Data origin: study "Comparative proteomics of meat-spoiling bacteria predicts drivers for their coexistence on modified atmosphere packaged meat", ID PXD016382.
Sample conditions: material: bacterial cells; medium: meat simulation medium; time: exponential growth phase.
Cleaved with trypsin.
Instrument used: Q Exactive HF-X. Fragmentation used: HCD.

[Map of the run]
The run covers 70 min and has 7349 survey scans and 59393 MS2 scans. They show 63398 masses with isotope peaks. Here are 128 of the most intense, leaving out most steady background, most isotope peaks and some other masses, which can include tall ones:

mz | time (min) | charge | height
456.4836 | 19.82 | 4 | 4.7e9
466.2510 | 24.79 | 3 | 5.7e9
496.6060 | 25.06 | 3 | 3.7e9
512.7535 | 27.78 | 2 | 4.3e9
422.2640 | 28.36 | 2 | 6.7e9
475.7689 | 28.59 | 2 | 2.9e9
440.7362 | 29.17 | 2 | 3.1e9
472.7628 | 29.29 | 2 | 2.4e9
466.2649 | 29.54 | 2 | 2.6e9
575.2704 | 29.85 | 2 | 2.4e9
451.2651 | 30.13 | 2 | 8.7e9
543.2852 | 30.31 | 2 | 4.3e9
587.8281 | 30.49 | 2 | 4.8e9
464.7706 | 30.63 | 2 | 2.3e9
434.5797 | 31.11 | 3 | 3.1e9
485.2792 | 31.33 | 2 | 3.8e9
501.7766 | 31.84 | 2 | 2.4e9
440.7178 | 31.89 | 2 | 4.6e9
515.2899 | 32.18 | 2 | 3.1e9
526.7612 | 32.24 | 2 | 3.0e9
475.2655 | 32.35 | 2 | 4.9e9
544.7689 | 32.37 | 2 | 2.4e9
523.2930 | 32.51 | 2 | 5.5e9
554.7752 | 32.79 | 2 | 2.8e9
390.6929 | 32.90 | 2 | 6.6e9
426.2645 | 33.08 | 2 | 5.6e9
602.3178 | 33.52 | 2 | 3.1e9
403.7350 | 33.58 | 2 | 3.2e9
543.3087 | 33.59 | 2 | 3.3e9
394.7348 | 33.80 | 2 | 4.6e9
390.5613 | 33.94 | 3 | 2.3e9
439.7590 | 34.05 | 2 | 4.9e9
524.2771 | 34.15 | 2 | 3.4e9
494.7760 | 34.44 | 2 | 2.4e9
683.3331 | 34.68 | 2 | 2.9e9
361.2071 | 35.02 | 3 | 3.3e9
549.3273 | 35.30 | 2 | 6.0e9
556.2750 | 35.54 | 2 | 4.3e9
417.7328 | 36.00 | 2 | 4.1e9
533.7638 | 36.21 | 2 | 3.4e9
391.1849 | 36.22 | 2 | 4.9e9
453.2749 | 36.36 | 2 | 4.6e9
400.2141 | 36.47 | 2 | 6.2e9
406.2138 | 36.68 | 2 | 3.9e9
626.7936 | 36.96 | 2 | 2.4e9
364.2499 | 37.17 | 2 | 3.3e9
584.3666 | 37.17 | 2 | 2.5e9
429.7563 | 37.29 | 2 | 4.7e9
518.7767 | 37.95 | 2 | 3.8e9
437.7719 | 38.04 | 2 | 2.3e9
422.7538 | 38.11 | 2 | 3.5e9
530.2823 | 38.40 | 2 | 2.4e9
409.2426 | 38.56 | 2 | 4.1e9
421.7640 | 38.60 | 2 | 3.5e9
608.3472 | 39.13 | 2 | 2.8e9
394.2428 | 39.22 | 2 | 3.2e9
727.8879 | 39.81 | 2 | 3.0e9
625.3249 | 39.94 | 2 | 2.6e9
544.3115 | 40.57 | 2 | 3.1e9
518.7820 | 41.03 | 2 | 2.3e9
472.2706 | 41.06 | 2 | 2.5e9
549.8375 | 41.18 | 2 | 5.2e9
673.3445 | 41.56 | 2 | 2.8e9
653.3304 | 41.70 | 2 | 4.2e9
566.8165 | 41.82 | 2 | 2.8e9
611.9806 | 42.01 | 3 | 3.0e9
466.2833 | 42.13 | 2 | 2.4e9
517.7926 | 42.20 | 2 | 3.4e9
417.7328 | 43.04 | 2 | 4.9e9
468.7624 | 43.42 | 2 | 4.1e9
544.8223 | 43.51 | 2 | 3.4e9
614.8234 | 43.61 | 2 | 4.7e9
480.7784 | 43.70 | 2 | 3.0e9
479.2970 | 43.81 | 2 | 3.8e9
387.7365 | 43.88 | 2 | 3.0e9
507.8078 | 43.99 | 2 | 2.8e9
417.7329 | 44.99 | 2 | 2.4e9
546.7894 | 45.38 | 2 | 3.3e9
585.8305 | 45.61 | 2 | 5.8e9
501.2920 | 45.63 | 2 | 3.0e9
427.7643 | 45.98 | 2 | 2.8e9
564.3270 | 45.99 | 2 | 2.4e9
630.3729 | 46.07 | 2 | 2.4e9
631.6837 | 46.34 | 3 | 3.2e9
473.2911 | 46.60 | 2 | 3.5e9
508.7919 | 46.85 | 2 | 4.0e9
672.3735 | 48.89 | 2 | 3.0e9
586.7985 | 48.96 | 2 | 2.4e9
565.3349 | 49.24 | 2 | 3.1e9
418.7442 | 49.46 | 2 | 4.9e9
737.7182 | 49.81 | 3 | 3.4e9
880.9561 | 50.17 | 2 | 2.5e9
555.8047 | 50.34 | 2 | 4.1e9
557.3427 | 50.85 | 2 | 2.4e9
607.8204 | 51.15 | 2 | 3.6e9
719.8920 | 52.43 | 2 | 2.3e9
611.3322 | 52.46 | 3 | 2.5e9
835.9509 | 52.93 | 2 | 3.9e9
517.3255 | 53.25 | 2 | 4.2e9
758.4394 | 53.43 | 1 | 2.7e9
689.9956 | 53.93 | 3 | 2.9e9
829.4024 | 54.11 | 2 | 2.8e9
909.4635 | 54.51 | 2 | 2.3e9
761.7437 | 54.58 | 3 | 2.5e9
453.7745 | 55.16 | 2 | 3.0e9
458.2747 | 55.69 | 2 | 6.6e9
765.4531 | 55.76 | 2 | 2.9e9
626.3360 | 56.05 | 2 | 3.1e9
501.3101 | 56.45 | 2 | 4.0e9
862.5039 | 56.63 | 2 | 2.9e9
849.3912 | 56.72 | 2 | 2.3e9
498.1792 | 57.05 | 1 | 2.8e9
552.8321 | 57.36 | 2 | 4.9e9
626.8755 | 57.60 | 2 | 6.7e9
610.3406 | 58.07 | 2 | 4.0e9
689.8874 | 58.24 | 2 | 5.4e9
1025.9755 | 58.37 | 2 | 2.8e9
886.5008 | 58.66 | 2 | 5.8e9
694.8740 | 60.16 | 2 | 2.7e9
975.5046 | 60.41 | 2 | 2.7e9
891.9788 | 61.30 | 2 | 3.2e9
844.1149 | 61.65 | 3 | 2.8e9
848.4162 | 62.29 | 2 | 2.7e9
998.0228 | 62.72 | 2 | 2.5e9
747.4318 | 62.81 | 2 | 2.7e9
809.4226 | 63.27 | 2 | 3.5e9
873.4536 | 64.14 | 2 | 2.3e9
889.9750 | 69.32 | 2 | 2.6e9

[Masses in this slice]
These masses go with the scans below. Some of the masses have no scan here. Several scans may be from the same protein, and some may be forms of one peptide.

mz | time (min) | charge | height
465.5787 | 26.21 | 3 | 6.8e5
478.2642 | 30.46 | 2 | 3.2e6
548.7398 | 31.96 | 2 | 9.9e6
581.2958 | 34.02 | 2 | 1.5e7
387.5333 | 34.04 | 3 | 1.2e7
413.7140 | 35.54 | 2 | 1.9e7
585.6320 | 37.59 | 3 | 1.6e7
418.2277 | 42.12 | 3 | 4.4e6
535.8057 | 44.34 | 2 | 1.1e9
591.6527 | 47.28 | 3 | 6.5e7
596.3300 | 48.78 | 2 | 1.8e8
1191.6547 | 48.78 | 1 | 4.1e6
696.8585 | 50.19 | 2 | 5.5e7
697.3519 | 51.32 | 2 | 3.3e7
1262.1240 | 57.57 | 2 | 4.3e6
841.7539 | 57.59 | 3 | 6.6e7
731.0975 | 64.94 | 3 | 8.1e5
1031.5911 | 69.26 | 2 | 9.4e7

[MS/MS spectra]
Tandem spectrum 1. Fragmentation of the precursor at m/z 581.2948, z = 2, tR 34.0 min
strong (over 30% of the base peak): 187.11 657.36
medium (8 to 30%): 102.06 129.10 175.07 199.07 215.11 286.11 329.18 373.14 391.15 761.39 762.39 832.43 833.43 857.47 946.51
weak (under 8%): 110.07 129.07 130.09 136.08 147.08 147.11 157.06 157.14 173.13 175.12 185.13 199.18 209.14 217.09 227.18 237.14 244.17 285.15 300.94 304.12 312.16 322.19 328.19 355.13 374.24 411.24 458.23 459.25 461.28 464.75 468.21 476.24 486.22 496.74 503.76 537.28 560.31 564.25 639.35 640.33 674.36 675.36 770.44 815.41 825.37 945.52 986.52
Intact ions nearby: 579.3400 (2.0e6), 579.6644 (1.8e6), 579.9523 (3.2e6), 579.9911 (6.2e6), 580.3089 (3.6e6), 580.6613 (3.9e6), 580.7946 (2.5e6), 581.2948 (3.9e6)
Labelled peaks: 102.06 = Imm-E; 110.07 = Imm-H; 147.08 = a2+; 157.06 = b2-H2O+; 175.07 = b2+; 175.12 = y1+; 199.07 = int. SE-H2O; 217.09 = int. SE; 286.11 = b3-H2O+; 304.12 = b3+; 322.19 = y2+; 329.18 = y5++; 373.14 = b4-H2O+; 391.15 = b4+; 486.22 = b5-H2O+; 537.28 = y9++; 560.31 = y4+; 639.35 = y5-H2O+; 640.33 = y5-NH3+; 657.36 = y5+; 770.44 = y6+; 857.47 = y7+; 986.52 = y8+
ID: SSESIPTHFR at M+1
ID confidence: 0.99
Source protein: MerR family transcriptional regulator (KIJ12_04715, A0A9Q3XTA1)

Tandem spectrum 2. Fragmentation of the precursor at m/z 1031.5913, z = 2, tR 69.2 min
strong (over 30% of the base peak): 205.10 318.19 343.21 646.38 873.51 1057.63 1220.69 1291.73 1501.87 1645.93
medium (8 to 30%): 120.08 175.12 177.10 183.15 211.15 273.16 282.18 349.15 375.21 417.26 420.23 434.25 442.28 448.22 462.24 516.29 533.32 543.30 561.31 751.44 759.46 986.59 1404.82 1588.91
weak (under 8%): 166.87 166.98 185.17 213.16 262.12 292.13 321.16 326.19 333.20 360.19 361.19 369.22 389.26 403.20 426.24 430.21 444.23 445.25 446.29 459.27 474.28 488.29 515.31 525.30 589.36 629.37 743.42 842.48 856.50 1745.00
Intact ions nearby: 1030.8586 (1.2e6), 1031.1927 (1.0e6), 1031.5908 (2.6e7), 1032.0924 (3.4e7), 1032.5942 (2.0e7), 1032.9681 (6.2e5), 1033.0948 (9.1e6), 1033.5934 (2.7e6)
Labelled peaks: 120.08 = Imm-F; 175.12 = y1+; 177.10 = a2+; 183.15 = int. PL-CO; 185.17 = int. IV-CO; 205.10 = b2+; 211.15 = int. PL; 213.16 = int. IV; 282.18 = int. PLA; 318.19 = b3+; 326.19 = y3-NH3+; 343.21 = y3+; 369.22 = int. SPLA; 417.26 = b4+; 442.28 = y4+; 445.25 = int. PLAY; 446.29 = a5+; 462.24 = int. YALN; 474.28 = b5+; 516.29 = int. PLAYA; 533.32 = a6+; 543.30 = b6-H2O+; 561.31 = b6+; 629.37 = int. PLAYAL; 646.38 = y6+; 751.44 = y14++; 759.46 = y7+; 842.48 = b9+; 873.51 = y8+; 986.59 = y9+; 1057.63 = y10+; 1220.69 = y11+; 1291.73 = y12+; 1404.82 = y13+; 1501.87 = y14+; 1588.91 = y15+; 1645.93 = y16+; 1745.00 = y17+
ID: GFIVGSPLAYALNIGFVPAR
ID confidence: 0.99
Source protein: Adenine phosphoribosyltransferase (apt, A0ABM9V232)

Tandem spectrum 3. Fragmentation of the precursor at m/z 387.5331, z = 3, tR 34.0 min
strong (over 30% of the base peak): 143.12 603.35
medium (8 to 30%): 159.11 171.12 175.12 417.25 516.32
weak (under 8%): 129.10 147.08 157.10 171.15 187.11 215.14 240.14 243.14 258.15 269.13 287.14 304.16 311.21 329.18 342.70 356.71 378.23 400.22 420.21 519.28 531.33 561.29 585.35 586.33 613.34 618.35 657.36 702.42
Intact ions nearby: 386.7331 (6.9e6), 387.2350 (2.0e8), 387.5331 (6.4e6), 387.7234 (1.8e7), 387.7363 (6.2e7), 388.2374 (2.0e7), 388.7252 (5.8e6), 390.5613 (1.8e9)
Labelled peaks: 147.08 = a2+; 175.12 = y1+; 329.18 = y5++; 657.36 = y5+
ID: SSESIPTHFR
ID confidence: 0.40
Source protein: MerR family transcriptional regulator (KIJ12_04715, A0A9Q3XTA1), if the peptide is right

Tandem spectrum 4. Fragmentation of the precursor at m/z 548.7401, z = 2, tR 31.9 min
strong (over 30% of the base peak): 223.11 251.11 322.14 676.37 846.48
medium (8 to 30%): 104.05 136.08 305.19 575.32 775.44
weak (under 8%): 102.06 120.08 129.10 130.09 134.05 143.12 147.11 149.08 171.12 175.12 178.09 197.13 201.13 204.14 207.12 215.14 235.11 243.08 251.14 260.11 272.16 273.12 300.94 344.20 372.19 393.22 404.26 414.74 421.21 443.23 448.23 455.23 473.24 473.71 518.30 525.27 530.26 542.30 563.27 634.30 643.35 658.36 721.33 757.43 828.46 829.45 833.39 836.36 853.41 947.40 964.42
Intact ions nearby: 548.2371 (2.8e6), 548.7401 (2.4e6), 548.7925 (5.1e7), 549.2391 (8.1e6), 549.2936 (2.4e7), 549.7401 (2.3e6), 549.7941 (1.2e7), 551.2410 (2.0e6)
Labelled peaks: none
ID: no confident match

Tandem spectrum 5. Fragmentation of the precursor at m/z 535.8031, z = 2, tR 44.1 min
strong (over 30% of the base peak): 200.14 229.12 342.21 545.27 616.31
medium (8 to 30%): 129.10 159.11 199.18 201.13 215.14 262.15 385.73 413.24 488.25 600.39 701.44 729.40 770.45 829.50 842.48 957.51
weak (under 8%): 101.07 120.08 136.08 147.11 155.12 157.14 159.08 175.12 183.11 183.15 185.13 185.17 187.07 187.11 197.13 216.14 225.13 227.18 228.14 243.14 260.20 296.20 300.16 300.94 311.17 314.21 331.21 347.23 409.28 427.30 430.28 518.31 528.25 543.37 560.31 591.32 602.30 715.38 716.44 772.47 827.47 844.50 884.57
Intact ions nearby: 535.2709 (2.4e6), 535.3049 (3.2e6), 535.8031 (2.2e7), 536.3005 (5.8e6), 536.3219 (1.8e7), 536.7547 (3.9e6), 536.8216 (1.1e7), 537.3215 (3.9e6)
Labelled peaks: 157.14 = int. IA-CO; 175.12 = y1+; 185.13 = int. IA; 199.18 = int. LI-CO; 201.13 = a2+; 227.18 = int. LI; 229.12 = b2+; 262.15 = y2+; 314.21 = a3+; 342.21 = b3+; 413.24 = int. DLIA; 488.25 = y4+; 528.25 = y5-NH3+; 545.27 = y5+; 616.31 = y6+; 729.40 = y7+; 842.48 = y8+; 957.51 = y9+
ID: IDLIAGPESR
ID confidence: 0.99
Source protein: Adenine phosphoribosyltransferase (apt, A0ABM9V232)
Another precursor seems to contribute: ELGATGLVVGR/2 at m/z 536.32, with 243.14 = b2+; 300.16 = b3+; 331.21 = y3+; 430.28 = y4+; 543.37 = y5+; 600.39 = y6+; 701.44 = y7+; 829.50 = y9+

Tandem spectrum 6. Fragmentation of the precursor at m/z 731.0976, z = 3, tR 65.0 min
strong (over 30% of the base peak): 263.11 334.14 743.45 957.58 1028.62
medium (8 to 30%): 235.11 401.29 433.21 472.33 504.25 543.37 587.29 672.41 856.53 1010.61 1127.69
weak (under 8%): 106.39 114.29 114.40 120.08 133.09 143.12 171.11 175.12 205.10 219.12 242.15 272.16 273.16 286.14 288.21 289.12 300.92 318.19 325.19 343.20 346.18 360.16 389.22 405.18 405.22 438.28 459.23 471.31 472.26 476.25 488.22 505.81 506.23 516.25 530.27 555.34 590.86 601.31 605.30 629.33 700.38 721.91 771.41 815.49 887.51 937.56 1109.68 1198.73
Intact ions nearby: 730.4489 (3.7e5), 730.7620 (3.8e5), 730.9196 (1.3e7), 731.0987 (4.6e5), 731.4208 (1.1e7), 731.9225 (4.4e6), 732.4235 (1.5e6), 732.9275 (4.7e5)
Labelled peaks: none
ID: no confident match

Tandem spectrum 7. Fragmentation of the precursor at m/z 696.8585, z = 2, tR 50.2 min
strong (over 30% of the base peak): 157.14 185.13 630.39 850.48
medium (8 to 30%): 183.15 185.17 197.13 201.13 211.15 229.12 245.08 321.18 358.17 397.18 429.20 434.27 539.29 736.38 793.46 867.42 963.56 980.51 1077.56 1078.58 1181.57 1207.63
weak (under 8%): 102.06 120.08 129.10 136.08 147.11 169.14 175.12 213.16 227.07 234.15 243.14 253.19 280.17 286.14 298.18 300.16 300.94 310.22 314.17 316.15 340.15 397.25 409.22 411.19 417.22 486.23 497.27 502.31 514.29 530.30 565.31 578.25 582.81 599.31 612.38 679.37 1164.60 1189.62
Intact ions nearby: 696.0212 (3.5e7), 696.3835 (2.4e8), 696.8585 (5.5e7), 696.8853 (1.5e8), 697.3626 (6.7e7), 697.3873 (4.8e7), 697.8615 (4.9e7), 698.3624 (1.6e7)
Labelled peaks: 136.08 = Imm-Y; 175.12 = y1+; 201.13 = a2+; 229.12 = b2+; 280.17 = int. LSP-H2O; 298.18 = int. LSP; 316.15 = b3+; 409.22 = y3+; 539.29 = y10++; 565.31 = y5+; 582.81 = y11++; 736.38 = y7+; 867.42 = y8+; 980.51 = y9+; 1077.56 = y10+; 1164.60 = y11+
ID: DLSPLMGNGVAYR
ID confidence: 0.99
Source protein: Adenine phosphoribosyltransferase (apt, A0ABM9V232)

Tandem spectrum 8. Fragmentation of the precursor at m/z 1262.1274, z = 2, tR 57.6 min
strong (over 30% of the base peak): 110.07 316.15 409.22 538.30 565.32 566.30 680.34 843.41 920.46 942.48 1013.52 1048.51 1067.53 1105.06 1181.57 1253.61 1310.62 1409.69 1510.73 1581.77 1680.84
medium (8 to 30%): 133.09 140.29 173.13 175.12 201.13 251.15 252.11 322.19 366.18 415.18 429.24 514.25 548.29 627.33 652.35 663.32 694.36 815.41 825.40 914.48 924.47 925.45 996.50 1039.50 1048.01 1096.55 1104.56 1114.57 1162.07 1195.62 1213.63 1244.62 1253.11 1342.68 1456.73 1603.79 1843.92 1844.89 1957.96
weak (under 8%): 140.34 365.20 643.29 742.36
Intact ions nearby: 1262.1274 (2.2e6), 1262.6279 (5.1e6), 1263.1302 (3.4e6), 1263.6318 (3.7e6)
Labelled peaks: 110.07 = Imm-H; 173.13 = a2+; 175.12 = y1+; 201.13 = b2+; 251.15 = int. LH; 252.11 = int. HN; 316.15 = b3+; 322.19 = y2+; 365.20 = int. LHN; 366.18 = int. DLH; 409.22 = y3+; 415.18 = int. HNY; 429.24 = b4+; 514.25 = int. HNYV; 538.30 = a5+; 548.29 = b5-H2O+; 565.32 = y5+; 566.30 = b5+; 652.35 = a6+; 663.32 = b6-NH3+; 680.34 = b6+; 694.36 = y6+; 815.41 = a7+; 825.40 = b7-H2O+; 843.41 = b7+; 920.46 = y8+; 924.47 = b8-H2O+; 925.45 = b8-NH3+; 942.48 = b8+; 996.50 = b9-NH3+; 1013.52 = b9+; 1039.50 = y18-NH3++; 1048.01 = y18++; 1048.51 = y18++ 13C; 1067.53 = y9+; 1096.55 = b10-H2O+; 1104.56 = y19++; 1105.06 = y19++ 13C; 1114.57 = b10+; 1162.07 = y20++; 1181.57 = y10+; 1195.62 = b11-H2O+; 1213.63 = b11+; 1253.11 = parent-H2O++; 1253.61 = parent-NH3++; 1310.62 = y11+; 1342.68 = b12+; 1409.69 = y12+; 1456.73 = b13+; 1510.73 = y13+; 1581.77 = y14+; 1603.79 = b14+; 1680.84 = y15+; 1843.92 = y16+; 1957.96 = y17+
ID: TVDLHNYVATVENFPEEGVSFR
ID confidence: 0.99
Source protein: Adenine phosphoribosyltransferase (apt, A0ABM9V232)

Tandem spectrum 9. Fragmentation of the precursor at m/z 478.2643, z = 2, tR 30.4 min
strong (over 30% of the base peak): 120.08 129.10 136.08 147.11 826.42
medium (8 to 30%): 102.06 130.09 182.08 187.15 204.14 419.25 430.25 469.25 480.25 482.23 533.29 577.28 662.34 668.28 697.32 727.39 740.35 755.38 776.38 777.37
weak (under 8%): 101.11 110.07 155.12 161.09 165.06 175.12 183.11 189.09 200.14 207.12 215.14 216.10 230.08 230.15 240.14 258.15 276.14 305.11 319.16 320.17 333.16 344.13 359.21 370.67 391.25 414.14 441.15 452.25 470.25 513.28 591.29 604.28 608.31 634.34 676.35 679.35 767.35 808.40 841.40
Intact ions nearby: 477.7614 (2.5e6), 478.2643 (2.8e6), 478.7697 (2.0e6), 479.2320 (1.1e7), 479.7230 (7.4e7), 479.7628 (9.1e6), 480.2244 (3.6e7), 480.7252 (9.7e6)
Labelled peaks: 101.11 = a1+; 102.06 = Imm-E; 120.08 = Imm-F; 129.10 = y1-H2O+; 130.09 = y1-NH3+; 147.11 = y1+; 183.11 = b2-NH3+; 200.14 = b2+; 258.15 = y2-H2O+; 333.16 = int. FQG; 469.25 = parent-NH3++; 480.25 = y4+; 591.29 = y5-NH3+; 608.31 = y5+; 662.34 = b6-NH3+; 755.38 = y6+; 808.40 = b7+; 826.42 = y7+
ID: KAFQGFEK at M+1
ID confidence: 0.99
Source protein: MerR family transcriptional regulator (KIJ12_04715, A0A9Q3XTA1)

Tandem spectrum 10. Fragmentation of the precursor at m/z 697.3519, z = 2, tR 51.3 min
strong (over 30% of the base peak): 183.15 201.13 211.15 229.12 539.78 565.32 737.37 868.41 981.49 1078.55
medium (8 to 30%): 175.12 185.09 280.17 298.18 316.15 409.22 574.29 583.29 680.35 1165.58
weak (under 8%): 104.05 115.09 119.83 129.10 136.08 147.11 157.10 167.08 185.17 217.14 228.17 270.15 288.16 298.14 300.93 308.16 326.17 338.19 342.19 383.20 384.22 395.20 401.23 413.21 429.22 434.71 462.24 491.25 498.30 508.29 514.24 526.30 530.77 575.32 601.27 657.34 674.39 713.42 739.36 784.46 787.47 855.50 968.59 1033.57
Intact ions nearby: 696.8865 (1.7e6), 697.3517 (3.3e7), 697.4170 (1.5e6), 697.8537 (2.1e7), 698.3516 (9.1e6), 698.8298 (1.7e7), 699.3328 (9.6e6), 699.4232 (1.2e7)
Relative to scan 7, this peptide measures about 0.99 Da heavier. Recurring here: that scan's b2+, b3+, y1+, y3+ and y5+. Moved by the same mass, divided by the ion's charge: that scan's y7+ to 737.37, y8+ to 868.41, y9+ to 981.49, y10+ to 1078.55, y10++ to 539.78.
Labelled peaks: 104.05 = Imm-M; 129.10 = int. GV-CO; 136.08 = Imm-Y; 157.10 = int. GV; 167.08 = int. SP-H2O; 175.12 = y1+; 183.15 = int. PL-CO; 185.09 = int. SP; 201.13 = a2+; 211.15 = int. PL; 229.12 = b2+; 280.17 = int. LSP-H2O; 288.16 = a3+; 298.14 = b3-H2O+; 298.18 = int. LSP; 316.15 = b3+; 338.19 = y2+; 342.19 = int. PLM; 395.20 = b4-H2O+; 409.22 = y3+; 413.21 = b4+; 429.22 = int. SPLM; 434.71 = y8++; 491.25 = y9++; 498.30 = a5+; 514.24 = int. PLMGN(deam); 526.30 = b5+; 539.78 = y10++; 565.32 = y5+; 574.29 = y11-H2O++; 583.29 = y11++; 657.34 = b6+; 680.35 = y6+; 737.37 = y7+; 868.41 = y8+; 981.49 = y9+; 1078.55 = y10+; 1165.58 = y11+
ID: DLSPLMGN(deam)GVAYR
ID confidence: 0.99
Source protein: Adenine phosphoribosyltransferase (apt, A0ABM9V232)

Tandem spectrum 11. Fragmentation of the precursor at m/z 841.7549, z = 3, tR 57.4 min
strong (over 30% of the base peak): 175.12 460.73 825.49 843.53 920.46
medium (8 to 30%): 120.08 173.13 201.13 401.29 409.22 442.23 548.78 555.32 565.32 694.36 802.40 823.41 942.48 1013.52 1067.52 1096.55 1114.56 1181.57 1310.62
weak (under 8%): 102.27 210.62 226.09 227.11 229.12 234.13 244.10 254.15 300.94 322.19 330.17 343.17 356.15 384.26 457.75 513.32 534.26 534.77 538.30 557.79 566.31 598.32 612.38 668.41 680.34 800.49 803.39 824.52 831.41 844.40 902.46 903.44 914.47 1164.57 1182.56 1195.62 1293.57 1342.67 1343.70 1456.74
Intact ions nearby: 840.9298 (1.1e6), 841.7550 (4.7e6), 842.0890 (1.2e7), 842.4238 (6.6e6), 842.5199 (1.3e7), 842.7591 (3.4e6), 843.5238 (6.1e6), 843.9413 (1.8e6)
The same neutral mass as scan 8, in a different charge state and at about the same time. Recurring here: that scan's y2+, y3+, y5+, y6+, y8+, y9+, y10+ and y11+.
Labelled peaks: 120.08 = Imm-F; 173.13 = a2+; 175.12 = y1+; 201.13 = b2+; 226.09 = int. EN-H2O; 227.11 = int. PE; 229.12 = int. DL; 244.10 = int. EN; 322.19 = y2+; 330.17 = int. TVE; 343.17 = int. VEN; 356.15 = int. PEE; 409.22 = y3+; 460.73 = y8++; 534.26 = y9++; 548.78 = b10-H2O++; 557.79 = b10++; 565.32 = y5+; 598.32 = b11-H2O++; 680.34 = b6+; 694.36 = y6+; 802.40 = b14++; 823.41 = y7+; 902.46 = y8-H2O+; 903.44 = y8-NH3+; 920.46 = y8+; 942.48 = b8+; 1013.52 = b9+; 1067.52 = y9+; 1096.55 = b10-H2O+; 1114.56 = b10+; 1181.57 = y10+; 1195.62 = b11-H2O+; 1293.57 = y11-NH3+; 1310.62 = y11+; 1342.67 = b12+; 1456.74 = b13+
ID: TVDLHNYVATVENFPEEGVSFR
ID confidence: 0.99
Source protein: Adenine phosphoribosyltransferase (apt, A0ABM9V232)

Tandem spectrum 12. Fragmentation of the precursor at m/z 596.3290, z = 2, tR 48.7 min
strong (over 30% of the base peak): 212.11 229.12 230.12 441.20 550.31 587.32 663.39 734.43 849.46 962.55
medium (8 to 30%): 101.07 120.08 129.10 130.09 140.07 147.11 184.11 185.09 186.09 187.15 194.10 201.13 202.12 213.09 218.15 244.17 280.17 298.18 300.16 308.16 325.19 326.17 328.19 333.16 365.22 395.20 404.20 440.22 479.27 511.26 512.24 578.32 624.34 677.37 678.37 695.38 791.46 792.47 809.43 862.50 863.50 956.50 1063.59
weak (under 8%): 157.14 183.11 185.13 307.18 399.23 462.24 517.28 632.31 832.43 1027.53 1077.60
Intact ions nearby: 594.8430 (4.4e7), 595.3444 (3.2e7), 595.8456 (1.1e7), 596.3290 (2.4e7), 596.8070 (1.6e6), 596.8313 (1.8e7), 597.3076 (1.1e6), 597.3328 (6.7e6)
Labelled peaks: 101.07 = a1+; 120.08 = Imm-F; 129.10 = y1-H2O+; 130.09 = y1-NH3+; 147.11 = y1+; 157.14 = int. AI-CO; 185.13 = int. AI; 186.09 = int. AN; 201.13 = y2-NH3+; 202.12 = a2+; 212.11 = b2-H2O+; 213.09 = b2-NH3+; 218.15 = y2+; 229.12 = int. ID; 230.12 = b2+; 300.16 = int. IDA; 325.19 = b3-H2O+; 326.17 = b3-NH3+; 333.16 = int. ANF; 365.22 = y3+; 404.20 = int. ANFA; 440.22 = b4-H2O+; 441.20 = b4-NH3+; 462.24 = y4-NH3+; 479.27 = y4+; 511.26 = b5-H2O+; 512.24 = b5-NH3+; 550.31 = y5+; 587.32 = parent-H2O++; 624.34 = b6-H2O+; 663.39 = y6+; 695.38 = b7-H2O+; 734.43 = y7+; 809.43 = b8-H2O+; 832.43 = y8-NH3+; 849.46 = y8+; 956.50 = b9-H2O+; 962.55 = y9+; 1027.53 = b10-H2O+; 1063.59 = y10+
ID: QTIDAIANFAK
ID confidence: 0.99
Source protein: Adenine phosphoribosyltransferase (apt, A0ABM9V232)

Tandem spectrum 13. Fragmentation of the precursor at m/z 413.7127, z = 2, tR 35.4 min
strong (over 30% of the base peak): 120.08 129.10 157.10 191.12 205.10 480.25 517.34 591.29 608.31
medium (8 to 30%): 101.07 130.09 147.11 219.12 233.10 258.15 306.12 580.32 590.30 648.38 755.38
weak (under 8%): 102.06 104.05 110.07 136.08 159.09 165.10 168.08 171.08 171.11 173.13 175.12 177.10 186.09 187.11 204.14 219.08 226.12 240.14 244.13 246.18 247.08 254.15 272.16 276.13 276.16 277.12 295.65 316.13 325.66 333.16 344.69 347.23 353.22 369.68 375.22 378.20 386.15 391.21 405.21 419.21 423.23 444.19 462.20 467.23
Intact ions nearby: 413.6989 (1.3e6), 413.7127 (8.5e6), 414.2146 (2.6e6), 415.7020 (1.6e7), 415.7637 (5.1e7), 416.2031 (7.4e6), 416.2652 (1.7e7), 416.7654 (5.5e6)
Labelled peaks: 101.07 = Imm-Q; 102.06 = Imm-E; 120.08 = Imm-F; 129.10 = y1-H2O+; 130.09 = y1-NH3+; 147.11 = y1+; 186.09 = int. QG; 191.12 = a2+; 219.12 = b2+; 258.15 = y2-H2O+; 277.12 = int. FE; 295.65 = y5-H2O++; 333.16 = int. FQG; 369.68 = y6-NH3++; 378.20 = y6++; 405.21 = y3-H2O+; 423.23 = y3+; 462.20 = int. QGFE; 480.25 = y4+; 590.30 = y5-H2O+; 591.29 = y5-NH3+; 608.31 = y5+; 755.38 = y6+
ID: AFQGFEK
ID confidence: 0.98
Source protein: MerR family transcriptional regulator (KIJ12_04715, A0A9Q3XTA1)

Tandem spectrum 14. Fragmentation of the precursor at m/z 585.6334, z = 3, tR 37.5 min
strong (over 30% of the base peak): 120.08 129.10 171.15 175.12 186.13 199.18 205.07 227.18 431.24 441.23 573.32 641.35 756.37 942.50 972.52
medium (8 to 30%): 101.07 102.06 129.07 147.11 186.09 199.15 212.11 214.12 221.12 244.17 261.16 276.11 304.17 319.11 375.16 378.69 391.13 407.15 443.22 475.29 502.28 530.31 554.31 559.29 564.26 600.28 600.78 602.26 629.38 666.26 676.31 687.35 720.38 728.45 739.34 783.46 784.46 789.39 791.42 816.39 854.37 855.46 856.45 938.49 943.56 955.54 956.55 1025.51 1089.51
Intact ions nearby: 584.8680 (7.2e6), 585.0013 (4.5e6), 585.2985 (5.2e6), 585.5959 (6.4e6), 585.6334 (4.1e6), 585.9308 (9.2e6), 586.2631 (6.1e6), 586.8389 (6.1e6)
Labelled peaks: 101.07 = Imm-Q; 102.06 = Imm-E; 120.08 = Imm-F; 129.10 = y1-H2O+; 147.11 = y1+; 261.16 = y2+; 475.29 = y4+; 559.29 = b6+; 687.35 = b7+; 720.38 = y6+; 791.42 = y7+; 816.39 = b8+; 938.49 = y8+
ID: KSSAGQQEFANMTINK at M+1
ID confidence: 0.98
Source protein: Foldase protein PrsA (prsA, A0A9Q3XSH7)

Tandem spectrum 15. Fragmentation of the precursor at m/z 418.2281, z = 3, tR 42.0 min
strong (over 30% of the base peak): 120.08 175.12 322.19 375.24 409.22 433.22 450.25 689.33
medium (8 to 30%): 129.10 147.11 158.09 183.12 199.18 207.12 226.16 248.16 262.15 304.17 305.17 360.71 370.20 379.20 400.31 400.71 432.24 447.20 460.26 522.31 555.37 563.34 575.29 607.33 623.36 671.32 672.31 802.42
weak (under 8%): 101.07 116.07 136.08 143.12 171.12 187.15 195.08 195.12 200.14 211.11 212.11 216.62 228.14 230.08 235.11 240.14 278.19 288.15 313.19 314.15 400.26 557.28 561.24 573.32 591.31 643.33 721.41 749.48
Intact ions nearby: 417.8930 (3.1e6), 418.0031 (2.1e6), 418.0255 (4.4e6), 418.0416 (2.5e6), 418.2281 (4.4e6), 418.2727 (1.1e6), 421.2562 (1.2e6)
Labelled peaks: 101.07 = Imm-Q; 120.08 = Imm-F; 158.09 = y1-NH3+; 175.12 = y1+; 200.14 = int. NL-CO; 207.12 = int. SF-CO; 226.16 = b2+; 228.14 = int. NL; 230.08 = int. DN; 235.11 = int. SF; 288.15 = b5++; 305.17 = y2-NH3+; 313.19 = b3+; 322.19 = y2+; 432.24 = y3-H2O+; 433.22 = y3-NH3+; 447.20 = int. PSFD; 450.25 = y3+; 460.26 = b4+; 557.28 = b5-H2O+; 561.24 = int. PSFDN; 563.34 = y4+; 575.29 = b5+; 671.32 = b6-H2O+; 672.31 = b6-NH3+; 689.33 = b6+; 802.42 = b7+
ID: KPSFDNLQFR at M+1
ID confidence: 0.99
Source protein: MerR family transcriptional regulator (KIJ12_04715, A0A9Q3XTA1)

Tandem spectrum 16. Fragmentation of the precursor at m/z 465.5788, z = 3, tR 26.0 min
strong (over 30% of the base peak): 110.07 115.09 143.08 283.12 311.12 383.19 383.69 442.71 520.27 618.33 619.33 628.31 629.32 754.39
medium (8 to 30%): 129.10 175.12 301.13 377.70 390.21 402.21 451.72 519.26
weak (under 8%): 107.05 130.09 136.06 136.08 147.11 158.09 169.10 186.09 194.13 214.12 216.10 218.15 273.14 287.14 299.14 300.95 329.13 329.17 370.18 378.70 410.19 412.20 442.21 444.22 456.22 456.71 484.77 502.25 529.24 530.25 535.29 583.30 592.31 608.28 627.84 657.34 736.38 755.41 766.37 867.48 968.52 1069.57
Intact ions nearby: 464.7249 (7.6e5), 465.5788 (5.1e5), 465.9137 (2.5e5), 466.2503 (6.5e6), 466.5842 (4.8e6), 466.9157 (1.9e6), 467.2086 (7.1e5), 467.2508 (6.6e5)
Labelled peaks: none
ID: unknown

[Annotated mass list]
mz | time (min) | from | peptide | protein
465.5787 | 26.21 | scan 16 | unlabelled | -
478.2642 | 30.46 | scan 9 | KAFQGFEK at M+1 | MerR family transcriptional regulator (A0A9Q3XTA1)
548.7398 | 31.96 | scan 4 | unlabelled | -
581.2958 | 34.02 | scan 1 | SSESIPTHFR at M+1 | MerR family transcriptional regulator (A0A9Q3XTA1)
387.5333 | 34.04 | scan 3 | SSESIPTHFR (only a guess) | MerR family transcriptional regulator (A0A9Q3XTA1), if the peptide is right
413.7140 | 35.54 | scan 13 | AFQGFEK | MerR family transcriptional regulator (A0A9Q3XTA1)
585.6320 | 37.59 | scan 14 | KSSAGQQEFANMTINK at M+1 | prsA
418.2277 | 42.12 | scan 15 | KPSFDNLQFR at M+1 | MerR family transcriptional regulator (A0A9Q3XTA1)
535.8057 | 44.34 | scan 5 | IDLIAGPESR | apt
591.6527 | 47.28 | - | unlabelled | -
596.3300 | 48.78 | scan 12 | QTIDAIANFAK | apt
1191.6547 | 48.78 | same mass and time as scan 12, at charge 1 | QTIDAIANFAK | apt
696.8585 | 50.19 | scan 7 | DLSPLMGNGVAYR | apt
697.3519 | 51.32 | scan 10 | DLSPLMGN(deam)GVAYR | apt
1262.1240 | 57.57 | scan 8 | TVDLHNYVATVENFPEEGVSFR | apt
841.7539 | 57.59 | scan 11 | TVDLHNYVATVENFPEEGVSFR | apt
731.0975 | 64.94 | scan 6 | unlabelled | -
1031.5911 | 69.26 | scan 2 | GFIVGSPLAYALNIGFVPAR | apt

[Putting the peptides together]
- Scans 1, 9, 13 and 15: 4 peptides of MerR family transcriptional regulator (KIJ12_04715, A0A9Q3XTA1). These scans cover residues 2-11, 15-24 and 106-113 of its 158 residues. Scan 3 may belong here too.
- Scans 2, 5, 7, 8, 10, 11 and 12: 5 peptides of Adenine phosphoribosyltransferase (apt, A0ABM9V232). These scans cover residues 2-47 and 51-80 of its 176 residues.